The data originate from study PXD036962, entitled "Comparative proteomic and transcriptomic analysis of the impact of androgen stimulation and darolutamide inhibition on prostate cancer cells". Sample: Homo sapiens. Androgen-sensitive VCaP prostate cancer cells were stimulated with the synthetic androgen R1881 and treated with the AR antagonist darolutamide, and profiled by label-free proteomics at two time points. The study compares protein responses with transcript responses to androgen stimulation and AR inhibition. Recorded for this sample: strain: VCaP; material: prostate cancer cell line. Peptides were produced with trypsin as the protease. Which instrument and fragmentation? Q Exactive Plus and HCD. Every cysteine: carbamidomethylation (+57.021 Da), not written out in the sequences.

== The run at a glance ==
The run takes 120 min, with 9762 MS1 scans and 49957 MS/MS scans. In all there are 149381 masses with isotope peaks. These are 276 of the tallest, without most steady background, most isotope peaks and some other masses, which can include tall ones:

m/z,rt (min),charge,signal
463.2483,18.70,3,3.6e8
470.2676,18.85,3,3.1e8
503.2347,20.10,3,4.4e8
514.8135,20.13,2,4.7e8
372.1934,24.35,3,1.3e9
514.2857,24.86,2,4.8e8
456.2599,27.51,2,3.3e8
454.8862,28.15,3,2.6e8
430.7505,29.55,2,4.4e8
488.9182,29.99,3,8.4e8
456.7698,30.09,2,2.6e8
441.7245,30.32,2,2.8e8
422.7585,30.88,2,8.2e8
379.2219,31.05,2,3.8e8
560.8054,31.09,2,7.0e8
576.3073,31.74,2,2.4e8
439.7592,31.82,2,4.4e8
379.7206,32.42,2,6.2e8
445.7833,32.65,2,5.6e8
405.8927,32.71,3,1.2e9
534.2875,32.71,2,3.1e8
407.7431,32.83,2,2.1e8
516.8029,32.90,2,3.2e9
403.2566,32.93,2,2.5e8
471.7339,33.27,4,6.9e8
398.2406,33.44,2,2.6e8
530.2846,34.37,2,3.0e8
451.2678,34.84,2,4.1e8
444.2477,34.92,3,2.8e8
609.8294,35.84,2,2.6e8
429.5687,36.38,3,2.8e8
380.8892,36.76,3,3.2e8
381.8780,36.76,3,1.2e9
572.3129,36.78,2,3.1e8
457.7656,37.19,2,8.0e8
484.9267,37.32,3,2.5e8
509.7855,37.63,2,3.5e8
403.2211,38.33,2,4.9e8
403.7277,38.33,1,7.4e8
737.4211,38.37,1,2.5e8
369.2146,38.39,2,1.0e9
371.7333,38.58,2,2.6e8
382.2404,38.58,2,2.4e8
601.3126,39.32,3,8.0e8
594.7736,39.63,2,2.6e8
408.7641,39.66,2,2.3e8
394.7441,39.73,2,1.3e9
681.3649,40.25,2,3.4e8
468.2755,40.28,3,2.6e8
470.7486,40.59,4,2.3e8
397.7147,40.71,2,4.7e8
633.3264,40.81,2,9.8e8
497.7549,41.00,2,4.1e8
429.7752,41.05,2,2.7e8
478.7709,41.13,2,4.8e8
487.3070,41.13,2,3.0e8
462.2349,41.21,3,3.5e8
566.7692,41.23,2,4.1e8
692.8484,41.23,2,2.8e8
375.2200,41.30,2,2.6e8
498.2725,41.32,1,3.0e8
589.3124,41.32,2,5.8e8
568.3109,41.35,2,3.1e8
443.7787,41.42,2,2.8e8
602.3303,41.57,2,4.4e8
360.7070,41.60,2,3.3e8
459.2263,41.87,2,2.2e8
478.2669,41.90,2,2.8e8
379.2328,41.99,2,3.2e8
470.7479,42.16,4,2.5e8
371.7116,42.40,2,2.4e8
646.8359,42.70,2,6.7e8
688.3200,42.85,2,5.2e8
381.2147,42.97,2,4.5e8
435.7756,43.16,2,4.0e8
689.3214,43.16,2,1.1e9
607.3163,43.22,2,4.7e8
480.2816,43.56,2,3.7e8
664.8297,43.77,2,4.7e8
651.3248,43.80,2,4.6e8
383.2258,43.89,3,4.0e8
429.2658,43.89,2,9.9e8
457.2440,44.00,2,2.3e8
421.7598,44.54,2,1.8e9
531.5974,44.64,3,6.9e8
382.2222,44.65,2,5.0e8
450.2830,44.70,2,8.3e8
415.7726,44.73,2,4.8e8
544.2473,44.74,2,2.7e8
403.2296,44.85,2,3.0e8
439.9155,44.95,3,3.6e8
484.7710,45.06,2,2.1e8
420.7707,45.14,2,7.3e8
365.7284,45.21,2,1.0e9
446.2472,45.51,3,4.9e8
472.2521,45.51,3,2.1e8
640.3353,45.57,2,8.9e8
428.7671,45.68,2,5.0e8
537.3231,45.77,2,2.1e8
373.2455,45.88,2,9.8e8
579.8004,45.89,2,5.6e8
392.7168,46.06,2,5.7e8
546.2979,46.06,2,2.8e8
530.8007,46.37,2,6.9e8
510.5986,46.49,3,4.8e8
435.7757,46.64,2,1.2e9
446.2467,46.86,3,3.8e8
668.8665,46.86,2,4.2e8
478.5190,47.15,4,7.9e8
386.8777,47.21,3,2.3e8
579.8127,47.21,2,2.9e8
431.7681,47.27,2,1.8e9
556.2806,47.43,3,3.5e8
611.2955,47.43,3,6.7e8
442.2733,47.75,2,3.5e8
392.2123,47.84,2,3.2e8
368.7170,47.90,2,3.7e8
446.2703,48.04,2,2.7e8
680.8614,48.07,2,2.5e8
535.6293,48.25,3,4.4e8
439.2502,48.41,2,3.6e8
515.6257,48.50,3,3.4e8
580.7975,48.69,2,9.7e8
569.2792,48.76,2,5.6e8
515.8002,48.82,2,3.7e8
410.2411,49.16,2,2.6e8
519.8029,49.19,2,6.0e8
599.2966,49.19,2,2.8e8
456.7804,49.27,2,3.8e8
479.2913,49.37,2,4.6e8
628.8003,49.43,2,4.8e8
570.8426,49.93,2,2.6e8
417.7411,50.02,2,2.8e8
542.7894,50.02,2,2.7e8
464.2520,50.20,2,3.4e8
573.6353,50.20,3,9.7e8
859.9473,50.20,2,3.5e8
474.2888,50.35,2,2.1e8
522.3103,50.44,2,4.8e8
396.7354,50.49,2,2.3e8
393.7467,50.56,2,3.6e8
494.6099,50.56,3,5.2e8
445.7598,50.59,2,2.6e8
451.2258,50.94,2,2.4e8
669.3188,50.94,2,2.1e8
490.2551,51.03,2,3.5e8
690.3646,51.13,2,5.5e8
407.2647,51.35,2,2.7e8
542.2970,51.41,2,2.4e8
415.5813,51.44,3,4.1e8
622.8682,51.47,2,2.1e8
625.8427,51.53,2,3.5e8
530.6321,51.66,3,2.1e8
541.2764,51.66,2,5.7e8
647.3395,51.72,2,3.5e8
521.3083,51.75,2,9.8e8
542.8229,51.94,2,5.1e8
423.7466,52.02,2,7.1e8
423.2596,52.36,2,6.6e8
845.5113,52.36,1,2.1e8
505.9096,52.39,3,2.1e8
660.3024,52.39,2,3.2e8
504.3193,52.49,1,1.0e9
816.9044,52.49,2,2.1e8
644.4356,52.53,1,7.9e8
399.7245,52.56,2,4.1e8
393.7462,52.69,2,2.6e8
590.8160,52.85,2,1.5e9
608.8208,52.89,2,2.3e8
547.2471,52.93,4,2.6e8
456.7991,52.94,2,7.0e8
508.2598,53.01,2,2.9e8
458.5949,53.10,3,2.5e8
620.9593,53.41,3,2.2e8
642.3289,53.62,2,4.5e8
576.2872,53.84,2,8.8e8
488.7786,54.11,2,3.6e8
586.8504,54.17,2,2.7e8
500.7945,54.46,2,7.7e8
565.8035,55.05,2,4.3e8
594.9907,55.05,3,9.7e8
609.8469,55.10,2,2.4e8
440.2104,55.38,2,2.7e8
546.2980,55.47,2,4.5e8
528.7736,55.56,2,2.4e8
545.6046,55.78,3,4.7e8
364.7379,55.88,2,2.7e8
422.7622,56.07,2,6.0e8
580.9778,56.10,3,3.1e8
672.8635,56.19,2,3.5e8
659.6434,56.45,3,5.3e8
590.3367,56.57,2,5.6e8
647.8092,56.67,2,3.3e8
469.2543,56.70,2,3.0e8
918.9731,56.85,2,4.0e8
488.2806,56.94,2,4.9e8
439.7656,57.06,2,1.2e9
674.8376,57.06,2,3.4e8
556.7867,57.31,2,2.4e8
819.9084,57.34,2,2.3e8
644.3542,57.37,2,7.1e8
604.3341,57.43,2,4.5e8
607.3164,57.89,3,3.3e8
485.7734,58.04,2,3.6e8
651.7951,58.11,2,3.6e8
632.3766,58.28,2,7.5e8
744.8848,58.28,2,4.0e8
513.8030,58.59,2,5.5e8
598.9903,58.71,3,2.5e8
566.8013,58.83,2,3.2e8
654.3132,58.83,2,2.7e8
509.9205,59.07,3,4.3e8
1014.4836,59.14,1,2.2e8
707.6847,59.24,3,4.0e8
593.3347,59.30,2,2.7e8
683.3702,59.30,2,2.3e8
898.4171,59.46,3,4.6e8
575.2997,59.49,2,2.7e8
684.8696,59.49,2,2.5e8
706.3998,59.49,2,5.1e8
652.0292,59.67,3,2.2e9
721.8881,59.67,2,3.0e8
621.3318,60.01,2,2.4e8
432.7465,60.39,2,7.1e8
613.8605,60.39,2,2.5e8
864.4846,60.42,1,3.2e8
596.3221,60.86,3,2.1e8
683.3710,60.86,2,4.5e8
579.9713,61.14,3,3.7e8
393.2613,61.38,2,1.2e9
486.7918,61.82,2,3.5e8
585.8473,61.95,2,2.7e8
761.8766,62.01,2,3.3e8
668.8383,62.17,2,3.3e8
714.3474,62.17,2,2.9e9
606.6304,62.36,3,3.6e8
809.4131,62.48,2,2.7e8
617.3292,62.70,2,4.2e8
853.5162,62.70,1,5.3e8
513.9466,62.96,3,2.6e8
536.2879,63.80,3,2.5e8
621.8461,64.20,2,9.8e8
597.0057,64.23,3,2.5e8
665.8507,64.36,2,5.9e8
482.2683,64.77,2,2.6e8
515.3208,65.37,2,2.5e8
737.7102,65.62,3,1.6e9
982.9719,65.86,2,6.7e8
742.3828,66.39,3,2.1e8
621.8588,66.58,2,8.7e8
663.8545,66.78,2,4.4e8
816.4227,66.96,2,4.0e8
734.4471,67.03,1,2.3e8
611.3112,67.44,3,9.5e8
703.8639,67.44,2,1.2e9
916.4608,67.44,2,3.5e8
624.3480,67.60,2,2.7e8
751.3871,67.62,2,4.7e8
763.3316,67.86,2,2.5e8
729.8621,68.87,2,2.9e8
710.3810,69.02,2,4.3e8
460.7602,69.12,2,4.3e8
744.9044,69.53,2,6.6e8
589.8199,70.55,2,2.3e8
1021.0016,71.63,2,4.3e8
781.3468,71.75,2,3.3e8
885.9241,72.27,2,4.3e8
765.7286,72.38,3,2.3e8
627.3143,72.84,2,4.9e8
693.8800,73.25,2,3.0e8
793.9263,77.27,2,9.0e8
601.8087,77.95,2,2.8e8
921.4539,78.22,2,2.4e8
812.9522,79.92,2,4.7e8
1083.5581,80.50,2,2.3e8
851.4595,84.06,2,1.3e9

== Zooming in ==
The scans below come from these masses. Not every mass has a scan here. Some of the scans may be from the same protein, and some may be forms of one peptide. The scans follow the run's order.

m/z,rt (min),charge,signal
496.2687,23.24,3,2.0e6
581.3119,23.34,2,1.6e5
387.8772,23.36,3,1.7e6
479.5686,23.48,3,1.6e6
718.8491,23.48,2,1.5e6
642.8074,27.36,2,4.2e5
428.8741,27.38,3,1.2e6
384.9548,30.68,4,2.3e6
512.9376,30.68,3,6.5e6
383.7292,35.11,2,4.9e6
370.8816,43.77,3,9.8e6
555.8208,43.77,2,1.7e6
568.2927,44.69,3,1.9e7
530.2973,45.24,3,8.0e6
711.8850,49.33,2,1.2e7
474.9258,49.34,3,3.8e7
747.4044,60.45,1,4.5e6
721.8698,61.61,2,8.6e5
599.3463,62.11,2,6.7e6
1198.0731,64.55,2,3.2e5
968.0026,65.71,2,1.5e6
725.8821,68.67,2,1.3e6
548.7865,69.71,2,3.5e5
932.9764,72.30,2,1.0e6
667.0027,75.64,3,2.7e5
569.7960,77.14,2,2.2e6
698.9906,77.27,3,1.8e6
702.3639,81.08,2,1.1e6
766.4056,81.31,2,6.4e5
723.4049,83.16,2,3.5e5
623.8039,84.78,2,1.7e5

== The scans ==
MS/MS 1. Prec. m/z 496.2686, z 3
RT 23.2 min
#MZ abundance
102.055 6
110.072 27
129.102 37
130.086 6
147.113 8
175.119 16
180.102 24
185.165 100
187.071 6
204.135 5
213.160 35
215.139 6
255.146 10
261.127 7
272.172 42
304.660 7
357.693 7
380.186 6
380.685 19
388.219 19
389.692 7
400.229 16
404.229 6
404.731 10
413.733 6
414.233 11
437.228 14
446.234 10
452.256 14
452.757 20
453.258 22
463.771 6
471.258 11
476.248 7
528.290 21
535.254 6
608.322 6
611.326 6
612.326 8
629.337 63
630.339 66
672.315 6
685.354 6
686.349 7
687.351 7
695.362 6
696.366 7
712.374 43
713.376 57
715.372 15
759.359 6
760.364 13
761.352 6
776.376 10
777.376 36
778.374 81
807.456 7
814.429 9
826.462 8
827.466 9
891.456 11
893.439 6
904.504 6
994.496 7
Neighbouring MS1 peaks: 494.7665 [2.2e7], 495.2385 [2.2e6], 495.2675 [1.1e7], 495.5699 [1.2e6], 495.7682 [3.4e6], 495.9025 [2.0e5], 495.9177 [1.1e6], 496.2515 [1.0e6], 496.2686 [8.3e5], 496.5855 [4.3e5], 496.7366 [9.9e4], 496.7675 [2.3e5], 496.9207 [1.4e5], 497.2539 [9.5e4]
Peptide candidates:
#1 TAQRPRPFSSSPR (75%)
Fragment matches:
  272.17 y2
  777.38 y7
  180.10 y3++
  380.69 y7-NH3++
  175.12 y1
  760.36 y7-NH3
  255.15 y2-NH3
  446.23 y4
  807.46 b7
  608.32 b11++
  404.23 b7++
  380.19 y7-H2O++

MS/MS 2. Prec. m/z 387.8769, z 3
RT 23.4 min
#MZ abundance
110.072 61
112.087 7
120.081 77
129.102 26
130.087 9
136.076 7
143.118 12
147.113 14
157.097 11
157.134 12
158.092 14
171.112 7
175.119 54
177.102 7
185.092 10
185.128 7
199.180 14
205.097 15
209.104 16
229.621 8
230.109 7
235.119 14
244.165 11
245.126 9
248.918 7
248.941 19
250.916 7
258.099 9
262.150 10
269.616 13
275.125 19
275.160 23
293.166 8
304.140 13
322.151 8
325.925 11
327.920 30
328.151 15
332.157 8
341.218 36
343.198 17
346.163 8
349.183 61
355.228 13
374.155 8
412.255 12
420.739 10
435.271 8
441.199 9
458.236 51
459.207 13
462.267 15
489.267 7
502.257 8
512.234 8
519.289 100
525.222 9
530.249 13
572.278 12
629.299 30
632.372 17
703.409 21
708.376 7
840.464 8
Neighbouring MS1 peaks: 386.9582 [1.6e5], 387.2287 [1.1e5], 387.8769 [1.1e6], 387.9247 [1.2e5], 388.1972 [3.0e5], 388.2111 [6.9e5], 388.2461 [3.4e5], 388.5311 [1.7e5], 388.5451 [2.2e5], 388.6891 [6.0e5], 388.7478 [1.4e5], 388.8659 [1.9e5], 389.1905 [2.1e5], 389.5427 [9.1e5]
Peptide candidates:
#1 SPHHALGLSSR (99%)
Fragment matches:
  519.29 y5
  110.07 imm. H
  349.18 y3
  175.12 y1
  703.41 y7
  275.13 internal-HH
  632.37 y6
  343.20 y7-H2O++
  209.10 internal-HA
  462.27 y4
  235.12 internal-PH
  158.09 y1-NH3
  459.21 b4
  304.14 b3-H2O
  530.25 b5
  157.13 internal-AL-CO
  143.12 internal-LG-CO
  157.10 a2
  262.15 y2
  185.09 b2
  420.74 y8++
  245.13 y2-NH3
  441.20 b4-H2O
  840.46 y8
  322.15 b3
  346.16 internal-HHA
  502.26 y5-NH3
  512.23 b5-H2O
  332.16 y3-NH3
  230.11 b4++
  185.13 internal-AL
  112.09 imm. R-NH3
  489.27 y9++
  171.11 internal-LG

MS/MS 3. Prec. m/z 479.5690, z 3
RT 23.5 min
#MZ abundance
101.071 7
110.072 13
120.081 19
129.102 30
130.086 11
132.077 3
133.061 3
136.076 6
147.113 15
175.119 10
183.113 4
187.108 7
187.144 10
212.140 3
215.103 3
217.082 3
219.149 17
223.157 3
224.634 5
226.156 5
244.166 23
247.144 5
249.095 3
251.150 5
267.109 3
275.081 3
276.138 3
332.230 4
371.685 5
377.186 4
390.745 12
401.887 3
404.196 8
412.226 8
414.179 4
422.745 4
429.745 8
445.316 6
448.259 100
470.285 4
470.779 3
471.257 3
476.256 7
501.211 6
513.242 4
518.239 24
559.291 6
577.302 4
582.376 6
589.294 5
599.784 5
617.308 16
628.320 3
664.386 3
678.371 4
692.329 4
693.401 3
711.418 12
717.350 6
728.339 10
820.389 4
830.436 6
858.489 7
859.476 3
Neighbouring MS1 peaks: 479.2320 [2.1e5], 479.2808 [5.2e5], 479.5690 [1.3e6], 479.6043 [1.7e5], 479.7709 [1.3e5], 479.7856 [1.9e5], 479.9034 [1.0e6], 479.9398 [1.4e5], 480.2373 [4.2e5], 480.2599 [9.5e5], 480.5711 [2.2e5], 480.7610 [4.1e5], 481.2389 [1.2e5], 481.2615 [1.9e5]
Peptide candidates:
#1 KM(ox)TVTDQVNCPK (99%)
Fragment matches:
  448.26 a4
  129.10 y1-H2O
  518.24 y4
  244.17 y2
  617.31 y5
  147.11 y1
  130.09 y1-NH3
  728.34 y6-NH3
  404.20 y3
  476.26 b4
  101.07 imm. Q
  501.21 y4-NH3
  559.29 b5-H2O
  226.16 y2-H2O
  820.39 b7
  692.33 b6
  577.30 b5
  377.19 b3
  212.14 b2-CH4SO
  276.14 b2

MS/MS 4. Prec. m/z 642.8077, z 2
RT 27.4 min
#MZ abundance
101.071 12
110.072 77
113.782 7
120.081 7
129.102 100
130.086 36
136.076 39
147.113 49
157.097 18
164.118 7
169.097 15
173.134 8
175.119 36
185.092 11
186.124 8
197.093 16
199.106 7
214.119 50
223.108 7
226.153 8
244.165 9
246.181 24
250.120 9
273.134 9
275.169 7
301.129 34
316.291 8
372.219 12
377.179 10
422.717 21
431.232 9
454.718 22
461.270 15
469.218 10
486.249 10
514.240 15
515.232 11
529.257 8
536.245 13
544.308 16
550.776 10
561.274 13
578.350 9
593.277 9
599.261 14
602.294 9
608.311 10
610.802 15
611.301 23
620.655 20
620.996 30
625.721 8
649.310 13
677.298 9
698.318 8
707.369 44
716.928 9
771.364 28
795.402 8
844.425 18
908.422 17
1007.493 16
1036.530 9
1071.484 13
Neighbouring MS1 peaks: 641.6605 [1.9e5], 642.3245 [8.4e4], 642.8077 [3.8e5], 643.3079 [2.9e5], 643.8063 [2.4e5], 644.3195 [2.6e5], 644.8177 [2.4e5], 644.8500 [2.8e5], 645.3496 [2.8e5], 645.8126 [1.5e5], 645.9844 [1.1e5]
Peptide candidates:
#1 VNYHYM(ox)SQVK (99%)
Fragment matches:
  129.10 y1-H2O
  110.07 imm. H
  214.12 b2
  147.11 y1
  707.37 y6-CH4SO
  136.08 imm. Y
  130.09 y1-NH3
  771.36 y6
  246.18 y2
  611.30 prec-CH4SO++ iso1
  454.72 y7++
  422.72 y7-CH4SO++
  844.43 y7-CH4SO
  908.42 y7
  544.31 y5-CH4SO
  1007.49 y8-CH4SO
  197.09 b2-NH3
  461.27 y4
  610.80 prec-CH4SO++
  514.24 b4
  536.25 y8++
  561.27 y9-CH4SO++
  649.31 a5
  1071.48 y8
  101.07 imm. Q
  377.18 b3
  608.31 y5
  677.30 b5
  593.28 y9++
  186.12 a2

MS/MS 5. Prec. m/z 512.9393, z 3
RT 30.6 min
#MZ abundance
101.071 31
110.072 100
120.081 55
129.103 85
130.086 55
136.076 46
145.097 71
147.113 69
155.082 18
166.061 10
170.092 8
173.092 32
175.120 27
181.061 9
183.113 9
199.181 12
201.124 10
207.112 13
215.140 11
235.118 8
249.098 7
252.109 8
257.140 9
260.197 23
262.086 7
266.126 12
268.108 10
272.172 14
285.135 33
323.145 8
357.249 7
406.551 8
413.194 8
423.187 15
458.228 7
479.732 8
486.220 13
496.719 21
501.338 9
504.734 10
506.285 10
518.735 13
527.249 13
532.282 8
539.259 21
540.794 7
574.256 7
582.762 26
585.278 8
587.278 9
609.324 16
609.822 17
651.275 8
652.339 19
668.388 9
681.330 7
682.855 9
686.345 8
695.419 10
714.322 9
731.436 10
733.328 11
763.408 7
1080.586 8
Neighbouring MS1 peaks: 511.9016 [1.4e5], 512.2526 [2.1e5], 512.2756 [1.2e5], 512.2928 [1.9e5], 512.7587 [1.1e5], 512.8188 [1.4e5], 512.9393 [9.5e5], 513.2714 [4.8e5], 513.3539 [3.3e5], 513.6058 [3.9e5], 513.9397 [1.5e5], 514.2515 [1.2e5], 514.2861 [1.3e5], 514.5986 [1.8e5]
Peptide candidates:
#1 TAFHQEQGHQLLK (99%)
Fragment matches:
  110.07 imm. H
  129.10 y1-H2O
  145.10 a2
  147.11 y1
  130.09 y1-NH3
  120.08 imm. F
  285.14 internal-FH
  173.09 b2
  101.07 imm. Q
  582.76 b10++
  260.20 y2
  155.08 b2-H2O
  609.82 y10++ iso1
  609.32 y10++
  518.74 b9++
  266.13 internal-HQ
  695.42 y6
  257.14 internal-FH-CO
  682.86 y11++
  714.32 b6
  501.34 y4
  406.55 y10+++
  532.28 y9-NH3++
  413.19 internal-FHQ
  1080.59 y9
  323.15 internal-QGH
  585.28 b5
  540.79 y9++
  574.26 b10-NH3++

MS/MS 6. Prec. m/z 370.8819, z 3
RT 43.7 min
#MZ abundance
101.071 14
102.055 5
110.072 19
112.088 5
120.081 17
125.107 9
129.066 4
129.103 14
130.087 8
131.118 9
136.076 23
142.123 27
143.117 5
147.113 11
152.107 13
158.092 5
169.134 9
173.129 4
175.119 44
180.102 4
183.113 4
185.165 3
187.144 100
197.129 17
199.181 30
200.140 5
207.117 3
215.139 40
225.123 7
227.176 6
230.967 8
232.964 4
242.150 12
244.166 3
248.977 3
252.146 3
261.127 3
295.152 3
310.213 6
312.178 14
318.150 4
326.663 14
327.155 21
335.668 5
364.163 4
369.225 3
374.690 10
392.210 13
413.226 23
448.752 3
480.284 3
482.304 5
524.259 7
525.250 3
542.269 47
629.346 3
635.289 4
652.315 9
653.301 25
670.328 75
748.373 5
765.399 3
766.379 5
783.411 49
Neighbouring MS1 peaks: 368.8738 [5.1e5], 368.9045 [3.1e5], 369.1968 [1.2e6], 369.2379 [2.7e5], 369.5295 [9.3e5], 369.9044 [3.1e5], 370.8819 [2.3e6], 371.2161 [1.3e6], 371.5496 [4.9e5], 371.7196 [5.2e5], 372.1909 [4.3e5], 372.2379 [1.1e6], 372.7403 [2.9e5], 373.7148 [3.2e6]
Peptide candidates:
#1 LTLLQETHR (99%)
Fragment matches:
  187.14 a2
  670.33 y5
  783.41 y6
  542.27 y4
  175.12 y1
  215.14 b2
  199.18 internal-LL-CO
  653.30 y5-NH3
  413.23 y3
  327.16 y5-NH3++
  110.07 imm. H
  197.13 b2-H2O
  101.07 imm. Q
  312.18 y2
  326.66 y5-H2O++
  392.21 y6++
  242.15 internal-LQ
  652.32 y5-H2O
  524.26 y4-H2O
  227.18 internal-LL
  310.21 b3-H2O
  102.06 imm. E
  158.09 y1-NH3
  335.67 y5++
  766.38 y6-NH3
  112.09 imm. R-NH3
  448.75 y7++
  207.12 y3++
  295.15 y2-NH3
  765.40 y6-H2O

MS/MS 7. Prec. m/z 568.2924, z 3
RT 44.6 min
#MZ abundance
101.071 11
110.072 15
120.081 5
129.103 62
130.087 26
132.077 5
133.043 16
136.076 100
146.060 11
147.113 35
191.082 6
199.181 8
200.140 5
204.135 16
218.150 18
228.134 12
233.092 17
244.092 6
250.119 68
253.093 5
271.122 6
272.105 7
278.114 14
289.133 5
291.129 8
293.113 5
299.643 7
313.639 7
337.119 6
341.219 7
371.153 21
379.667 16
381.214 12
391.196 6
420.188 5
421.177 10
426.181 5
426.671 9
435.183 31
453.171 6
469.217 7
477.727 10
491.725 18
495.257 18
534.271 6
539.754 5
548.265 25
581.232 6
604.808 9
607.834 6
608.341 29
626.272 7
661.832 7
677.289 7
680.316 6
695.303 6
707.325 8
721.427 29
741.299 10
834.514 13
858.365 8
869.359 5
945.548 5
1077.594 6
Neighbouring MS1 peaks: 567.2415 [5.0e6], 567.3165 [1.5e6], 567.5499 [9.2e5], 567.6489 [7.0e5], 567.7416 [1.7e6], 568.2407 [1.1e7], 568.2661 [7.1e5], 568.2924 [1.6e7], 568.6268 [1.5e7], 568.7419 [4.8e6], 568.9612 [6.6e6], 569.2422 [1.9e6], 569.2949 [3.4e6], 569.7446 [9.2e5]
Peptide candidates:
#1 CKAEHDQLLLNYAK (99%)
Fragment matches:
  136.08 imm. Y
  250.12 internal-NY-CO
  129.10 y1-H2O
  147.11 y1
  435.18 b7++
  608.34 y5
  721.43 y6
  130.09 y1-NH3
  548.27 b9++
  371.15 b6++
  218.15 y2
  491.73 b8++
  495.26 y4
  133.04 a1
  110.07 imm. H
  278.11 internal-NY
  834.51 y7
  381.21 y3
  228.13 internal-LN
  101.07 imm. Q
  741.30 b6
  604.81 b10++
  426.67 b7-NH3++
  341.22 internal-LLN
  272.11 b2-NH3
  313.64 b5++
  661.83 b11++
  626.27 b5
  271.12 b2-H2O
  244.09 internal-DQ
  453.17 internal-AEHD
  391.20 internal-LNY
  1077.59 y9
  607.83 y10++
  200.14 y2-H2O
  289.13 b2
  945.55 y8-NH3
  539.75 b9-NH3++
  426.18 b7-H2O++
  869.36 b7
  253.09 internal-HD

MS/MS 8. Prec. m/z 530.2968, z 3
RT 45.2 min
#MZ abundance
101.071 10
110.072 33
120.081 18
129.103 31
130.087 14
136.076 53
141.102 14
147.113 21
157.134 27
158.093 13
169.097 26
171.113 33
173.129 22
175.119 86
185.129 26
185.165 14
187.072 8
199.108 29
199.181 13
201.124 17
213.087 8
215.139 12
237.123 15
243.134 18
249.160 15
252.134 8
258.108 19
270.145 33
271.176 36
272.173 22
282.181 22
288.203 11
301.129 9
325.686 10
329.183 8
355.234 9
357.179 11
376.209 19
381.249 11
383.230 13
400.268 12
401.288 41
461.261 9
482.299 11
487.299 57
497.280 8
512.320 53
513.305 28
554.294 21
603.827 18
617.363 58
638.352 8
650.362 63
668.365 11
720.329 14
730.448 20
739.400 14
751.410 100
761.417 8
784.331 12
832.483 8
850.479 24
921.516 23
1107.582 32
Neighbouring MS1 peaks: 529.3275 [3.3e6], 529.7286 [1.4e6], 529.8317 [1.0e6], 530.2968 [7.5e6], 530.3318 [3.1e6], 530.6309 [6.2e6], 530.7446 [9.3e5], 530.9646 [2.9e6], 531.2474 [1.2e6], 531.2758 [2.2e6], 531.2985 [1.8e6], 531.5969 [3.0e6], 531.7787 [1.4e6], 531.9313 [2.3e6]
Peptide candidates:
#1 TPALVN(deam)AAVTYSKPR (90%)
Fragment matches:
  751.41 y6
  175.12 y1
  650.36 y5
  487.30 y4
  136.08 imm. Y
  270.15 b3
  171.11 a2
  1107.58 y10
  199.11 b2
  157.13 internal-AL-CO
  169.10 internal-PA
  185.13 internal-AL
  850.48 y7
  921.52 y8
  272.17 y2
  173.13 internal-VT-CO
  282.18 internal-PAL
  554.29 y10++
  258.11 internal-N(deam)AA
  376.21 y6++
  603.83 y11++
  201.12 internal-VT
  739.40 b8
  141.10 internal-PA-CO
  383.23 b4
  158.09 y1-NH3
  400.27 y3
  357.18 internal-VN(deam)AA
  482.30 b5
  668.37 b7
  381.25 internal-PALV
  325.69 y5++
  461.26 y8++
  355.23 a4
  187.07 internal-N(deam)A
  252.13 b3-H2O

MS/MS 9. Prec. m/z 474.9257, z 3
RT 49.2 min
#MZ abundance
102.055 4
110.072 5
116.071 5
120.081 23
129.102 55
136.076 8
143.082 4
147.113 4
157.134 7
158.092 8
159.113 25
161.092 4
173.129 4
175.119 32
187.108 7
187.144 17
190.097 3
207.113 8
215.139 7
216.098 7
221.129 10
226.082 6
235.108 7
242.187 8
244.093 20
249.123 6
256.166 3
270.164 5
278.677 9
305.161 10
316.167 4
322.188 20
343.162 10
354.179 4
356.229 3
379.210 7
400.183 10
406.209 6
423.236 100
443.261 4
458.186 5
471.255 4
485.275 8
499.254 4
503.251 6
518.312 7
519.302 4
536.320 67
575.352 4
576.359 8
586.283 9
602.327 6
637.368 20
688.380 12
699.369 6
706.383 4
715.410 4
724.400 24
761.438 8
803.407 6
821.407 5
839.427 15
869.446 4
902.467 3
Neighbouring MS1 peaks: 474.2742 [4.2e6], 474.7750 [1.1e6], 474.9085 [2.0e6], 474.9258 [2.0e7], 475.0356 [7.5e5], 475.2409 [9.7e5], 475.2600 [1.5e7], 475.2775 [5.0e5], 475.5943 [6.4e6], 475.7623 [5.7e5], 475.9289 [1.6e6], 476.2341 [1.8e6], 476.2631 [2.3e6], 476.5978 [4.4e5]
Peptide candidates:
#1 IKNEVDSTLTFR (98%)
Fragment matches:
  423.24 y3
  536.32 y4
  175.12 y1
  724.40 y6
  120.08 imm. F
  637.37 y5
  322.19 y2
  244.09 internal-NE
  187.14 internal-TL-CO
  839.43 y7
  305.16 y2-NH3
  343.16 internal-NEV
  221.13 internal-TF-CO
  242.19 b2
  485.28 b4
  158.09 y1-NH3
  215.14 internal-TL
  216.10 internal-NE-CO
  518.31 y4-H2O
  249.12 internal-TF
  699.37 b6
  226.08 internal-NE-H2O
  406.21 y3-NH3
  458.19 internal-NEVD
  102.06 imm. E
  706.38 y6-H2O
  471.26 internal-KNEV
  356.23 b3

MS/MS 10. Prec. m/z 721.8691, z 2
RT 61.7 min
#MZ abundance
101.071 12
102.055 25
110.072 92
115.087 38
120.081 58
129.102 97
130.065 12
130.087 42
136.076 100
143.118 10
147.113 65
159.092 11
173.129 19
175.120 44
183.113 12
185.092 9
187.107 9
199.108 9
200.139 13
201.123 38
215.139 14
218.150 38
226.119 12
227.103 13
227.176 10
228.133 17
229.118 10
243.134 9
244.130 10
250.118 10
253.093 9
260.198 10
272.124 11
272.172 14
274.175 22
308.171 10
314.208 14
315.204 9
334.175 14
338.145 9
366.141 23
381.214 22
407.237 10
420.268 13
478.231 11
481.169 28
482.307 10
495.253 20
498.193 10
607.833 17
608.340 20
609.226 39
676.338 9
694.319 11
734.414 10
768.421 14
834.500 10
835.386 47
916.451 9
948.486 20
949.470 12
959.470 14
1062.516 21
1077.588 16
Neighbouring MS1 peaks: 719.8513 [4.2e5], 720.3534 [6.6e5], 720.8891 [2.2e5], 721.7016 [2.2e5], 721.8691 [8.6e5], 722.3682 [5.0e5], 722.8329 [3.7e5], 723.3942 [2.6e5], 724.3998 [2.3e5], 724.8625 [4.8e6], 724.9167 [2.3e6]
Compared with scan 7, the neutral mass is about 260.13 Da lighter. Recurring here: scan 7's y1, y2, y3, y4, y5, y7, y9 and y10++. Moved by the same mass: scan 7's b5 to 366.14 (b3 here), b6 to 481.17 (b4 here), b7 to 609.23 (b5 here).
Peptide candidates:
#1 (fo)-AEHDQLLLNYAK (80%)
Fragment matches:
  136.08 imm. Y
  129.10 y1-H2O
  110.07 imm. H
  147.11 y1
  835.39 b7
  130.09 y1-NH3
  609.23 b5
  218.15 y2
  201.12 y2-NH3
  481.17 b4
  102.06 imm. E
  366.14 b3
  381.21 y3
  1062.52 b9
  495.25 y4
  608.34 y5
  948.49 b8
  228.13 internal-LN
  607.83 y10++
  1077.59 y9
  200.14 y2-H2O
  101.07 imm. Q
  478.23 y4-NH3
  834.50 y7
  227.18 internal-LL
  253.09 internal-HD
  338.15 a3

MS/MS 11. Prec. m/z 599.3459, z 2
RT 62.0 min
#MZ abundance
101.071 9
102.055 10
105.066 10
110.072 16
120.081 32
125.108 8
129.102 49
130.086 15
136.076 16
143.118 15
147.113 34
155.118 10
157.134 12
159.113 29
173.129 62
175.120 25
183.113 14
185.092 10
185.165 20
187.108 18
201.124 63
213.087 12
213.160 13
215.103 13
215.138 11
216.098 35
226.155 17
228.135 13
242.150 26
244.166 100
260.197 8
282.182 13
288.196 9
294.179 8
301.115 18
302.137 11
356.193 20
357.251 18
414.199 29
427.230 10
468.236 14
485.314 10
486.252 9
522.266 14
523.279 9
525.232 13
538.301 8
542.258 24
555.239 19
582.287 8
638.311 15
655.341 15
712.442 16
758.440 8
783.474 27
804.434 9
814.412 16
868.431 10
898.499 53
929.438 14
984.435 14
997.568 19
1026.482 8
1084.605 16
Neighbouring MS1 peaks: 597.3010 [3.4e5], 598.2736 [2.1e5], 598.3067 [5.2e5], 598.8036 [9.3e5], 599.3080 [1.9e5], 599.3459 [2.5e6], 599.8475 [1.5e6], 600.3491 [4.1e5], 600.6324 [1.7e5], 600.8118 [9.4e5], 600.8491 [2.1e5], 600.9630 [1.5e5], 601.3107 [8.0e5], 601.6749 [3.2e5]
Peptide candidates:
#1 LSVDANLQIPK (99%)
Fragment matches:
  244.17 y2
  201.12 b2
  173.13 a2
  898.50 y8
  129.10 y1-H2O
  147.11 y1
  414.20 internal-DANL
  783.47 y7
  356.19 internal-NLQ
  997.57 y9
  301.12 internal-DAN
  357.25 y3
  226.16 y2-H2O
  1084.61 y10
  712.44 y6
  130.09 y1-NH3
  183.11 b2-H2O
  282.18 b3-H2O
  302.14 internal-SVD
  427.23 internal-ANLQ
  485.31 y4
  101.07 imm. Q
  486.25 b5
  582.29 b6-H2O

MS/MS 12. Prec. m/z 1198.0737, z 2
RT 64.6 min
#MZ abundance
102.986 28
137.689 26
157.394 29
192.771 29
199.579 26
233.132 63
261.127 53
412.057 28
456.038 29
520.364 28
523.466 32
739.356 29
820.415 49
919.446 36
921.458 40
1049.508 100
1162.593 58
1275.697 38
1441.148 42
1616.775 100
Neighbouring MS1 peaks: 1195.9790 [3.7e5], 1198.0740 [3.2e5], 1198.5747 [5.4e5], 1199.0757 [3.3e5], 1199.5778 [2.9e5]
Peptide candidates:
#1 M(ox)LSETSNPEDLIQTSSTEQLR (90%)
Fragment matches:
  1049.51 y9
  233.13 a2
  1162.59 y10
  261.13 b2
  820.42 y7
  921.46 y8
  1275.70 y11

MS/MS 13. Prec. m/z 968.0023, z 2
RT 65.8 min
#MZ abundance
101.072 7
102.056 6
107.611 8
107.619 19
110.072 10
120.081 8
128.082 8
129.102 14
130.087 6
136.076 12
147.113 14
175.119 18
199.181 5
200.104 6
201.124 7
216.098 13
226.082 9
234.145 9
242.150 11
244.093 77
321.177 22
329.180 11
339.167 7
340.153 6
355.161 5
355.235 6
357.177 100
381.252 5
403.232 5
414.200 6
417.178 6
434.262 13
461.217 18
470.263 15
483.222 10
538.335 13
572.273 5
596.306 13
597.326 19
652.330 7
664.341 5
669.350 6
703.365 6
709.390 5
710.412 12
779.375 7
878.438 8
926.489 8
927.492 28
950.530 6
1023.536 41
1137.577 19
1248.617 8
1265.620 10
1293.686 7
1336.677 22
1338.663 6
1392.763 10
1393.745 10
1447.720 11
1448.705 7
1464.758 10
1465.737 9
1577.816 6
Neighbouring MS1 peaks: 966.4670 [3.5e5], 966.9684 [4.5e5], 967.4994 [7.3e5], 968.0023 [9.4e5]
Peptide candidates: unassigned

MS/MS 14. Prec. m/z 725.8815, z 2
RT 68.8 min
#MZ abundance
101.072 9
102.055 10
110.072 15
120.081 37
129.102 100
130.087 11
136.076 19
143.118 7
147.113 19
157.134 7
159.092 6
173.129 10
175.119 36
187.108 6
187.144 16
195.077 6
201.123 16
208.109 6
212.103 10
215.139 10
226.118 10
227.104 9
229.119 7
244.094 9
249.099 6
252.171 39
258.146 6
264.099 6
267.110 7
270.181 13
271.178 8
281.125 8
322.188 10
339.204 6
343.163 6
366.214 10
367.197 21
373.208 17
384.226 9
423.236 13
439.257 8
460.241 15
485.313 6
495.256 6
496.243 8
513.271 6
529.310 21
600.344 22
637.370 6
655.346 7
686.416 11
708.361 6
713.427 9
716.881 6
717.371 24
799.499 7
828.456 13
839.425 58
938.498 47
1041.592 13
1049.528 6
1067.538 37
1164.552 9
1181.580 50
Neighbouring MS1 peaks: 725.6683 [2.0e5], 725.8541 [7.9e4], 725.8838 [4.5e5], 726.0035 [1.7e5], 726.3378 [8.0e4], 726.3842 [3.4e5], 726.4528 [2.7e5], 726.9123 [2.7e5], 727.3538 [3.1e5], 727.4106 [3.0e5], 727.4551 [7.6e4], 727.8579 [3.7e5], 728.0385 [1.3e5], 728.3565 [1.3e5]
Against scan 9, this peptide measures about 27.99 Da heavier. Shared peaks include that scan's y1, y2, y3, y5 and y7. Shifted by that mass: scan 9's b2 to 270.18, b3 to 384.23, b4 to 513.27.
Peptide candidates:
#1 (fo)-IKNEVDSTLTFR (85%)
Fragment matches:
  839.43 y7
  1181.58 y10
  938.50 y8
  252.17 b2-H2O
  120.08 imm. F
  1067.54 y9
  175.12 y1
  717.37 prec-NH3++
  367.20 b3-NH3
  201.12 internal-EV-CO
  187.14 internal-TL-CO
  423.24 y3
  270.18 b2
  366.21 b3-H2O
  322.19 y2
  215.14 internal-TL
  102.06 imm. E
  244.09 internal-NE
  1164.55 y10-NH3
  384.23 b3
  496.24 b4-NH3
  655.35 y11++
  229.12 internal-EV
  513.27 b4
  1049.53 y9-H2O
  716.88 prec-H2O++
  343.16 internal-NEV
  495.26 b4-H2O
  637.37 y5

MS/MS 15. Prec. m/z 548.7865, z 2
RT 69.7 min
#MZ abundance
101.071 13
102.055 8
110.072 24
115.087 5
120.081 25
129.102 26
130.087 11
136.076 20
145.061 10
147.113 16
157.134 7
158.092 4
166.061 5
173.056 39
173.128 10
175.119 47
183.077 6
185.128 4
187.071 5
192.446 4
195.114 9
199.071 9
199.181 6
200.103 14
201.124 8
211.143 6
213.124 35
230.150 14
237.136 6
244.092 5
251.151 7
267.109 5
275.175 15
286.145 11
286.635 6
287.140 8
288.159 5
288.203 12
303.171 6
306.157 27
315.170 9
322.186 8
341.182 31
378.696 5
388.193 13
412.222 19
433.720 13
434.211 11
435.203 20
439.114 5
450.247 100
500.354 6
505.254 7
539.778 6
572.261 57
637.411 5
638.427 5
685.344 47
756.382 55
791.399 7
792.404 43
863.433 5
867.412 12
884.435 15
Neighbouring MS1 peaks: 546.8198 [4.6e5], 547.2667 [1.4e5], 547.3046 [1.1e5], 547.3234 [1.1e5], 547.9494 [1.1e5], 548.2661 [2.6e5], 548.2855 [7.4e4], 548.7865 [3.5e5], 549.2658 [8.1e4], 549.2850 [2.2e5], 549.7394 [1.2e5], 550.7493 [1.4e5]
Peptide candidates:
#1 (fo)-LAQALHEMR (90%)
Fragment matches:
  450.25 internal-QALH
  572.26 y4
  756.38 y6
  685.34 y5
  175.12 y1
  213.12 b2
  341.18 b3
  306.16 y2
  110.07 imm. H
  435.20 y3
  412.22 b4
  884.44 y7
  200.10 internal-AQ
  101.07 imm. Q
  433.72 y7-H2O++
  867.41 y7-NH3
  434.21 y7-NH3++
  195.11 b2-H2O
  322.19 internal-ALH
  102.06 imm. E
  251.15 internal-LH
  791.40 b7
  539.78 prec-H2O++
  286.64 y4++
  267.11 internal-HE
  378.70 y6++
  185.13 a2
  158.09 y1-NH3

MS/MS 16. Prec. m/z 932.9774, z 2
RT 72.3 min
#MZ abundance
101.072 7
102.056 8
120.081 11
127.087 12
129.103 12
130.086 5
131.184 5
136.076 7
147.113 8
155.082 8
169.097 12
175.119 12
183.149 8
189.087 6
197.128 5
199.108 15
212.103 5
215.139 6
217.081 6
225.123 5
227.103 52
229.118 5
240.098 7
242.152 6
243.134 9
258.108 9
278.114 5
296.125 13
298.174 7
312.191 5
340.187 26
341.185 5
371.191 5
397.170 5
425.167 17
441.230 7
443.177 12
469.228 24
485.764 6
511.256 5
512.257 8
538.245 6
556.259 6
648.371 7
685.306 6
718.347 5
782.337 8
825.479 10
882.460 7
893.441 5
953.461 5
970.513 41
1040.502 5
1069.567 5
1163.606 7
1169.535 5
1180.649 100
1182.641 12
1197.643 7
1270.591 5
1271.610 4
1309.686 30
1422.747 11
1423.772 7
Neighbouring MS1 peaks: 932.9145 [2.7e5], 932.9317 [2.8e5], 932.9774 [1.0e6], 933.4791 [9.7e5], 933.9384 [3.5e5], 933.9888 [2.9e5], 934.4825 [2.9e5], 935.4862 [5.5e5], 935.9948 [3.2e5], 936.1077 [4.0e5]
Peptide candidates:
#1 ESPEIEPLPFTLAHER (90%)
Fragment matches:
  1180.65 y10
  227.10 internal-PE
  970.51 y8
  1309.69 y11
  340.19 internal-PEI
  469.23 internal-PEIE
  425.17 b4-H2O
  199.11 internal-PE-CO
  296.13 b3-H2O
  443.18 b4
  175.12 y1
  120.08 imm. F
  243.13 internal-EI
  512.26 y4
  102.06 a1
  1163.61 y10-NH3
  685.31 b6
  217.08 b2
  556.26 b5
  538.25 b5-H2O
  215.14 internal-TL
  189.09 a2
  485.76 y8++
  225.12 internal-EI-H2O
  197.13 internal-TL-H2O

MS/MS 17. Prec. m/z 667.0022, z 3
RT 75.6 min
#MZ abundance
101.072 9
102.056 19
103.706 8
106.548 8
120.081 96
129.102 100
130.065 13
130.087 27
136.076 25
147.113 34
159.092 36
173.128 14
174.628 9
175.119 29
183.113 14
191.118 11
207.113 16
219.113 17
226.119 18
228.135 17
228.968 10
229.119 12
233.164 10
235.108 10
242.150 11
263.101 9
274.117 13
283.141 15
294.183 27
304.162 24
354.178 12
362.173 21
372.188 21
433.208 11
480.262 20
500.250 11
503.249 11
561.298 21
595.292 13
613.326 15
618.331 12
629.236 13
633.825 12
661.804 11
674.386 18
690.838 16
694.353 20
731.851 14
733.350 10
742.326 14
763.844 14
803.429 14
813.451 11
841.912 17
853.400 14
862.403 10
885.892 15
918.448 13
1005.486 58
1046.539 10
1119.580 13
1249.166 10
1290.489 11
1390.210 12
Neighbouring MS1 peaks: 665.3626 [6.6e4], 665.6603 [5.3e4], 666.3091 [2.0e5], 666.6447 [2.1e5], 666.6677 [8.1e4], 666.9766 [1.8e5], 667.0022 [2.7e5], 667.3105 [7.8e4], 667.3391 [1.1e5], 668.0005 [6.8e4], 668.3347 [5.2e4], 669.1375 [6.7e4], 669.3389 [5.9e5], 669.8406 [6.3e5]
Peptide candidates: none found

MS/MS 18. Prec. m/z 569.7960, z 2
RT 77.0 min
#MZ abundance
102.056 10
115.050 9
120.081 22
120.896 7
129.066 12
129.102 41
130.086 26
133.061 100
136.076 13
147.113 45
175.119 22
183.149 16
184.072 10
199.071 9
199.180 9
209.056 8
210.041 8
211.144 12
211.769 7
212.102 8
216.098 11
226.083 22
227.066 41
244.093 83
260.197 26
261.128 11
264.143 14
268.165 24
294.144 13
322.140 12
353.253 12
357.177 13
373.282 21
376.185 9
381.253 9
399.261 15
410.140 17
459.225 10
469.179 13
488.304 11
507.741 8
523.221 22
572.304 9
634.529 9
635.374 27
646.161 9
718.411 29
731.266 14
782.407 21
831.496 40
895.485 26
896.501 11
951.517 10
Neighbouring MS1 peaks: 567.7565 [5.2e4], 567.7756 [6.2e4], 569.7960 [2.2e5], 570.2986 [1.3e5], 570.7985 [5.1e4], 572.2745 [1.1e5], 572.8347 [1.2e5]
Peptide candidates:
#1 DQLM(ox)FDLLK (99%)
Fragment matches:
  244.09 b2
  147.11 y1
  129.10 y1-H2O
  227.07 b2-NH3
  831.50 y7-CH4SO
  718.41 y6-CH4SO
  635.37 y5
  130.09 y1-NH3
  260.20 y2
  895.49 y7
  120.08 imm. F
  523.22 internal-LM(ox)FD
  226.08 b2-H2O
  782.41 y6
  373.28 y3
  410.14 internal-M(ox)FD
  357.18 b3
  488.30 y4
  216.10 a2
  376.19 internal-FDL

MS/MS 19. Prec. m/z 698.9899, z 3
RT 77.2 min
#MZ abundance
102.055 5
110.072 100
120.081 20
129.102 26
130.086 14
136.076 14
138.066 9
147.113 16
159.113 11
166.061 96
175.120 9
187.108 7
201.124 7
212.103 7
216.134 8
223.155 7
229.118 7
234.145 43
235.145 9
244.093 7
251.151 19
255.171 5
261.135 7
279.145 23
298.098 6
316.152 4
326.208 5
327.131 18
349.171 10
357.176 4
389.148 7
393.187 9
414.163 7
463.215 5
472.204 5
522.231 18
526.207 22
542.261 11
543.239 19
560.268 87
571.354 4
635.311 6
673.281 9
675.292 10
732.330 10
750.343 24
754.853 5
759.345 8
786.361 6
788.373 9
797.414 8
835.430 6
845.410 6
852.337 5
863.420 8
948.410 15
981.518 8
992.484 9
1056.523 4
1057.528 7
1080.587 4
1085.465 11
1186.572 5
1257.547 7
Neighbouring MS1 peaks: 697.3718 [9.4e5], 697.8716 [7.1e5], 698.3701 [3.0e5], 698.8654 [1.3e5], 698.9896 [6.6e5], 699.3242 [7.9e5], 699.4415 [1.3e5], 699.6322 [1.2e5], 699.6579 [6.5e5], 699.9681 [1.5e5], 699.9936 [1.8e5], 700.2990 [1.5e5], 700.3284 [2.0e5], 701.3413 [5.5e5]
Peptide candidates:
#1 (fo)-HLNEIDLFHCIDPNDSK (90%)
Fragment matches:
  110.07 imm. H
  166.06 b1
  560.27 y5
  234.15 y2
  129.10 y1-H2O
  750.34 b6
  279.15 b2
  526.21 internal-HCID
  120.08 imm. F
  251.15 a2
  543.24 y9++
  522.23 b4
  327.13 internal-DPN
  147.11 y1
  948.41 y8
  130.09 y1-NH3
  542.26 y5-H2O
  1085.47 y9
  732.33 b6-H2O
  349.17 y3
  675.29 y6
  138.07 a1
  393.19 b3
  992.48 b8-H2O
  788.37 y7
  216.13 y2-H2O
  863.42 b7
  759.35 b12-H2O++
  229.12 internal-ID
  244.09 internal-NE
  201.12 internal-ID-CO
  212.10 internal-PN
  389.15 internal-CID
  261.14 b2-H2O
  414.16 internal-PNDS
  835.43 a7
  845.41 b7-H2O
  635.31 b5
  298.10 internal-HC
  472.20 internal-NEID
  102.06 imm. E
  463.22 y4
  357.18 internal-LNE

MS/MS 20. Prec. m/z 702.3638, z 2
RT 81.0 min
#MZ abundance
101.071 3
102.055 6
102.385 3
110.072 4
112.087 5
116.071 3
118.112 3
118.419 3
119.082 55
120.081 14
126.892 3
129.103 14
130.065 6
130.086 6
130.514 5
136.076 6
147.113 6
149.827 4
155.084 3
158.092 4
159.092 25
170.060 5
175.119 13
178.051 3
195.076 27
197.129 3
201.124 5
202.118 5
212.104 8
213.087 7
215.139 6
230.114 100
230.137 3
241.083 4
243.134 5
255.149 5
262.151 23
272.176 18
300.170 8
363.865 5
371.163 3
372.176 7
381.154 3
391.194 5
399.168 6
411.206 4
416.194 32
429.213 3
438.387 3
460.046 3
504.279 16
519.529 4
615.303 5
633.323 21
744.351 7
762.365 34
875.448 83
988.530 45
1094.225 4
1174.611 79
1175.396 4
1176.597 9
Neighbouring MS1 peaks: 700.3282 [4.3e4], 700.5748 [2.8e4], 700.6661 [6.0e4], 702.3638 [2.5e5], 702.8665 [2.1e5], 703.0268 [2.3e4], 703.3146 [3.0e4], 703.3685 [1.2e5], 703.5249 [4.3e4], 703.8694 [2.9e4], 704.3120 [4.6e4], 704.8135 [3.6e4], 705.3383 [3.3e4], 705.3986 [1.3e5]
Peptide candidates:
#1 TQWILEEIESR (99%)
Fragment matches:
  230.11 b2
  875.45 y7
  1174.61 y9
  988.53 y8
  762.37 y6
  416.19 b3
  159.09 imm. W
  262.15 y2
  633.32 y5
  272.18 internal-WI-CO
  504.28 y4
  175.12 y1
  212.10 b2-H2O
  300.17 internal-WI
  372.18 internal-LEE
  744.35 y6-H2O
  213.09 b2-NH3
  215.14 internal-LE-CO
  399.17 b3-NH3
  102.06 imm. E
  202.12 a2
  391.19 y3
  243.13 internal-LE
  112.09 imm. R-NH3
  158.09 y1-NH3
  101.07 imm. Q

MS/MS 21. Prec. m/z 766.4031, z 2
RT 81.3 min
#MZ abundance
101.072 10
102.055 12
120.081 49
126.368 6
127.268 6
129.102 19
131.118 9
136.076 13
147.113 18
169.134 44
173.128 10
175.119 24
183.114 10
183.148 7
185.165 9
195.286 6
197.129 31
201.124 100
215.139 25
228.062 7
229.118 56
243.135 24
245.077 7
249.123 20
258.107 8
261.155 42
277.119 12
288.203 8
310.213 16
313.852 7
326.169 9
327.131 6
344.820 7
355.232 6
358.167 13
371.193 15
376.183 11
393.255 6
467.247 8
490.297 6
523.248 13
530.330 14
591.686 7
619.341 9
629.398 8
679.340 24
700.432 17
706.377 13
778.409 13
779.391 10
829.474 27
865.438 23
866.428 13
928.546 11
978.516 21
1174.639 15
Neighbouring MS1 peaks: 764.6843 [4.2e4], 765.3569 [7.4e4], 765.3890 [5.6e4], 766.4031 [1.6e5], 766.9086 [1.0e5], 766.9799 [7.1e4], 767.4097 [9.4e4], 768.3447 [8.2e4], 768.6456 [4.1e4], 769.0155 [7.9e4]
Peptide candidates:
#1 DLEPVLSVGVFN(deam)NK (95%)
Fragment matches:
  201.12 a2
  229.12 b2
  120.08 imm. F
  169.13 internal-PV-CO
  261.16 y2
  197.13 internal-PV
  215.14 internal-LE-CO
  679.34 y6
  243.14 internal-LE
  865.44 y8
  978.52 y9
  129.10 y1-H2O
  147.11 y1
  310.21 internal-PVL
  1174.64 y11
  778.41 y7
  523.25 y4
  102.06 imm. E
  376.18 y3
  326.17 internal-EPV

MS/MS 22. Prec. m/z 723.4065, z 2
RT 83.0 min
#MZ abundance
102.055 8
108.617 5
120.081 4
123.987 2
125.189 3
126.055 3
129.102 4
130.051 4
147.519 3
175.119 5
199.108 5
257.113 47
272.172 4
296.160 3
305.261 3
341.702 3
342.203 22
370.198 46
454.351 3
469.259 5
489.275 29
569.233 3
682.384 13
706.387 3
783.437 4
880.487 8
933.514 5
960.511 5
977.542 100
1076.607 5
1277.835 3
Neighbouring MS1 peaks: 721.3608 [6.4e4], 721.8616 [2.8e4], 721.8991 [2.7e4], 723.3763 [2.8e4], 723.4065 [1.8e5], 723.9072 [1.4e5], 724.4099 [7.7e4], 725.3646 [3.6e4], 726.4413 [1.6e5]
Peptide candidates:
#1 (fo)-VELVPPTPAEIPR (85%)
Fragment matches:
  977.54 y9
  257.11 b2
  370.20 b3
  489.28 y9++
  342.20 a3
  682.38 y6
  880.49 y8
  102.06 imm. E
  1076.61 y10
  175.12 y1
  960.51 y9-NH3
  199.11 internal-PT
  783.44 y7
  272.17 y2
  296.16 internal-PPT
  341.70 y6++

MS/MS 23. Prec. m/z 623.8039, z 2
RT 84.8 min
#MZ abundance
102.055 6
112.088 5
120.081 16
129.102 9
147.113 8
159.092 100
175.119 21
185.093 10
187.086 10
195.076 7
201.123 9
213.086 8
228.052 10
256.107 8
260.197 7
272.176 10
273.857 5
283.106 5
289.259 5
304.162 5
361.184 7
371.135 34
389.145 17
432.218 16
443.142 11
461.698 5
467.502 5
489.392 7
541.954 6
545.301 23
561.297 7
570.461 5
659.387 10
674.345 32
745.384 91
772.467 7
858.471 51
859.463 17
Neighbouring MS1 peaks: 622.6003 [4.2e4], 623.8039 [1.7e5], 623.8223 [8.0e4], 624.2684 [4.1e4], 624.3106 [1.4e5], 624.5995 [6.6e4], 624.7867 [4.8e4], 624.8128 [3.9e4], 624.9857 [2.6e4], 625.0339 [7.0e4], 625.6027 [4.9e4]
Peptide candidates:
#1 DSWLAELAGER (90%)
Fragment matches:
  159.09 imm. W
  745.38 y7
  858.47 y8
  371.14 b3-H2O
  674.35 y6
  545.30 y5
  175.12 y1
  389.15 b3
  432.22 y4
  361.18 y3
  102.06 imm. E
  304.16 y2
  112.09 imm. R-NH3

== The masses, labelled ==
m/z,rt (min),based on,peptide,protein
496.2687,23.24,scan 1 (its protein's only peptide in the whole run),TAQRPRPFSSSPR (uncertain),"Putative uncharacterized protein FLJ43185 (P0C879), if the peptide is right (rests on one peptide)"
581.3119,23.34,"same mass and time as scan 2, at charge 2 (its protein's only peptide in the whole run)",SPHHALGLSSR,ZNF503 (rests on one peptide)
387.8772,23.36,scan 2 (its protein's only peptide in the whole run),SPHHALGLSSR,ZNF503 (rests on one peptide)
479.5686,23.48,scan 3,KM(ox)TVTDQVNCPK,APOD
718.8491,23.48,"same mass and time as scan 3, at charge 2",KM(ox)TVTDQVNCPK,APOD
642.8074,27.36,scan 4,VNYHYM(ox)SQVK,BIRC6
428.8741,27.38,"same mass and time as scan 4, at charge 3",VNYHYM(ox)SQVK,BIRC6
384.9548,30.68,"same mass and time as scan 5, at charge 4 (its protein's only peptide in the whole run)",TAFHQEQGHQLLK,TPMT (rests on one peptide)
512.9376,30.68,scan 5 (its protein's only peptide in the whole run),TAFHQEQGHQLLK,TPMT (rests on one peptide)
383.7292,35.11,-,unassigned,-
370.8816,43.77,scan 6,LTLLQETHR,GCFC2
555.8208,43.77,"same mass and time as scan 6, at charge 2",LTLLQETHR,GCFC2
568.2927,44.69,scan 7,CKAEHDQLLLNYAK,LMNB1
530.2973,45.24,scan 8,TPALVN(deam)AAVTYSKPR,ATP5MG
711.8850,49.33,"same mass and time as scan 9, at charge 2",IKNEVDSTLTFR,SDHB
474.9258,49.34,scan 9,IKNEVDSTLTFR,SDHB
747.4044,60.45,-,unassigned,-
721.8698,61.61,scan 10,(fo)-AEHDQLLLNYAK (uncertain),"LMNB1, if the peptide is right"
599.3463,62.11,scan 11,LSVDANLQIPK,PCF11
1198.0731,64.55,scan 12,M(ox)LSETSNPEDLIQTSSTEQLR,BIRC6
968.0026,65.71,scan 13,unassigned,-
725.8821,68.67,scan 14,(fo)-IKNEVDSTLTFR,SDHB
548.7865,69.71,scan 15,(fo)-LAQALHEMR,LMNB1
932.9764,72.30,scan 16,ESPEIEPLPFTLAHER,BIRC6
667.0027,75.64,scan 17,unassigned,-
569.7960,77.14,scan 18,DQLM(ox)FDLLK,BIRC6
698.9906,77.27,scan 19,(fo)-HLNEIDLFHCIDPNDSK,PTGES3
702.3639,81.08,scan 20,TQWILEEIESR,GCFC2
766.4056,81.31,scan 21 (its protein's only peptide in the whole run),DLEPVLSVGVFN(deam)NK,TOR1B (rests on one peptide)
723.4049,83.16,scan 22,(fo)-VELVPPTPAEIPR,ATP5MG (or a close relative)
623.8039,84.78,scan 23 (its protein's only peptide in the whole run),DSWLAELAGER,RGP1 (rests on one peptide)

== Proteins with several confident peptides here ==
- Scans 4, 12, 16 and 18: 4 peptides of Dual E2 ubiquitin-conjugating enzyme/E3 ubiquitin-protein ligase BIRC6 (BIRC6, Q9NR09). These scans cover residues 2004-2024, 2312-2327, 2916-2924 and 4555-4564 of its 4857 residues.
- Scans 6 and 20: 2 peptides of Intron Large complex component GCFC2 (GCFC2, P16383). These scans cover residues 279-287 and 398-408 of its 781 residues.
- Scans 7 and 15: 2 peptides of Lamin-B1 (LMNB1, P20700). These scans cover residues 110-123 and 242-250 of its 586 residues. Scan 10 may belong here too.
- Scans 8 and 22: 2 peptides of ATP synthase F(0) complex subunit g, mitochondrial (ATP5MG, O75964). These scans cover residues 12-26 and 36-48 of its 103 residues. 1 of the peptides could also come from a close relative.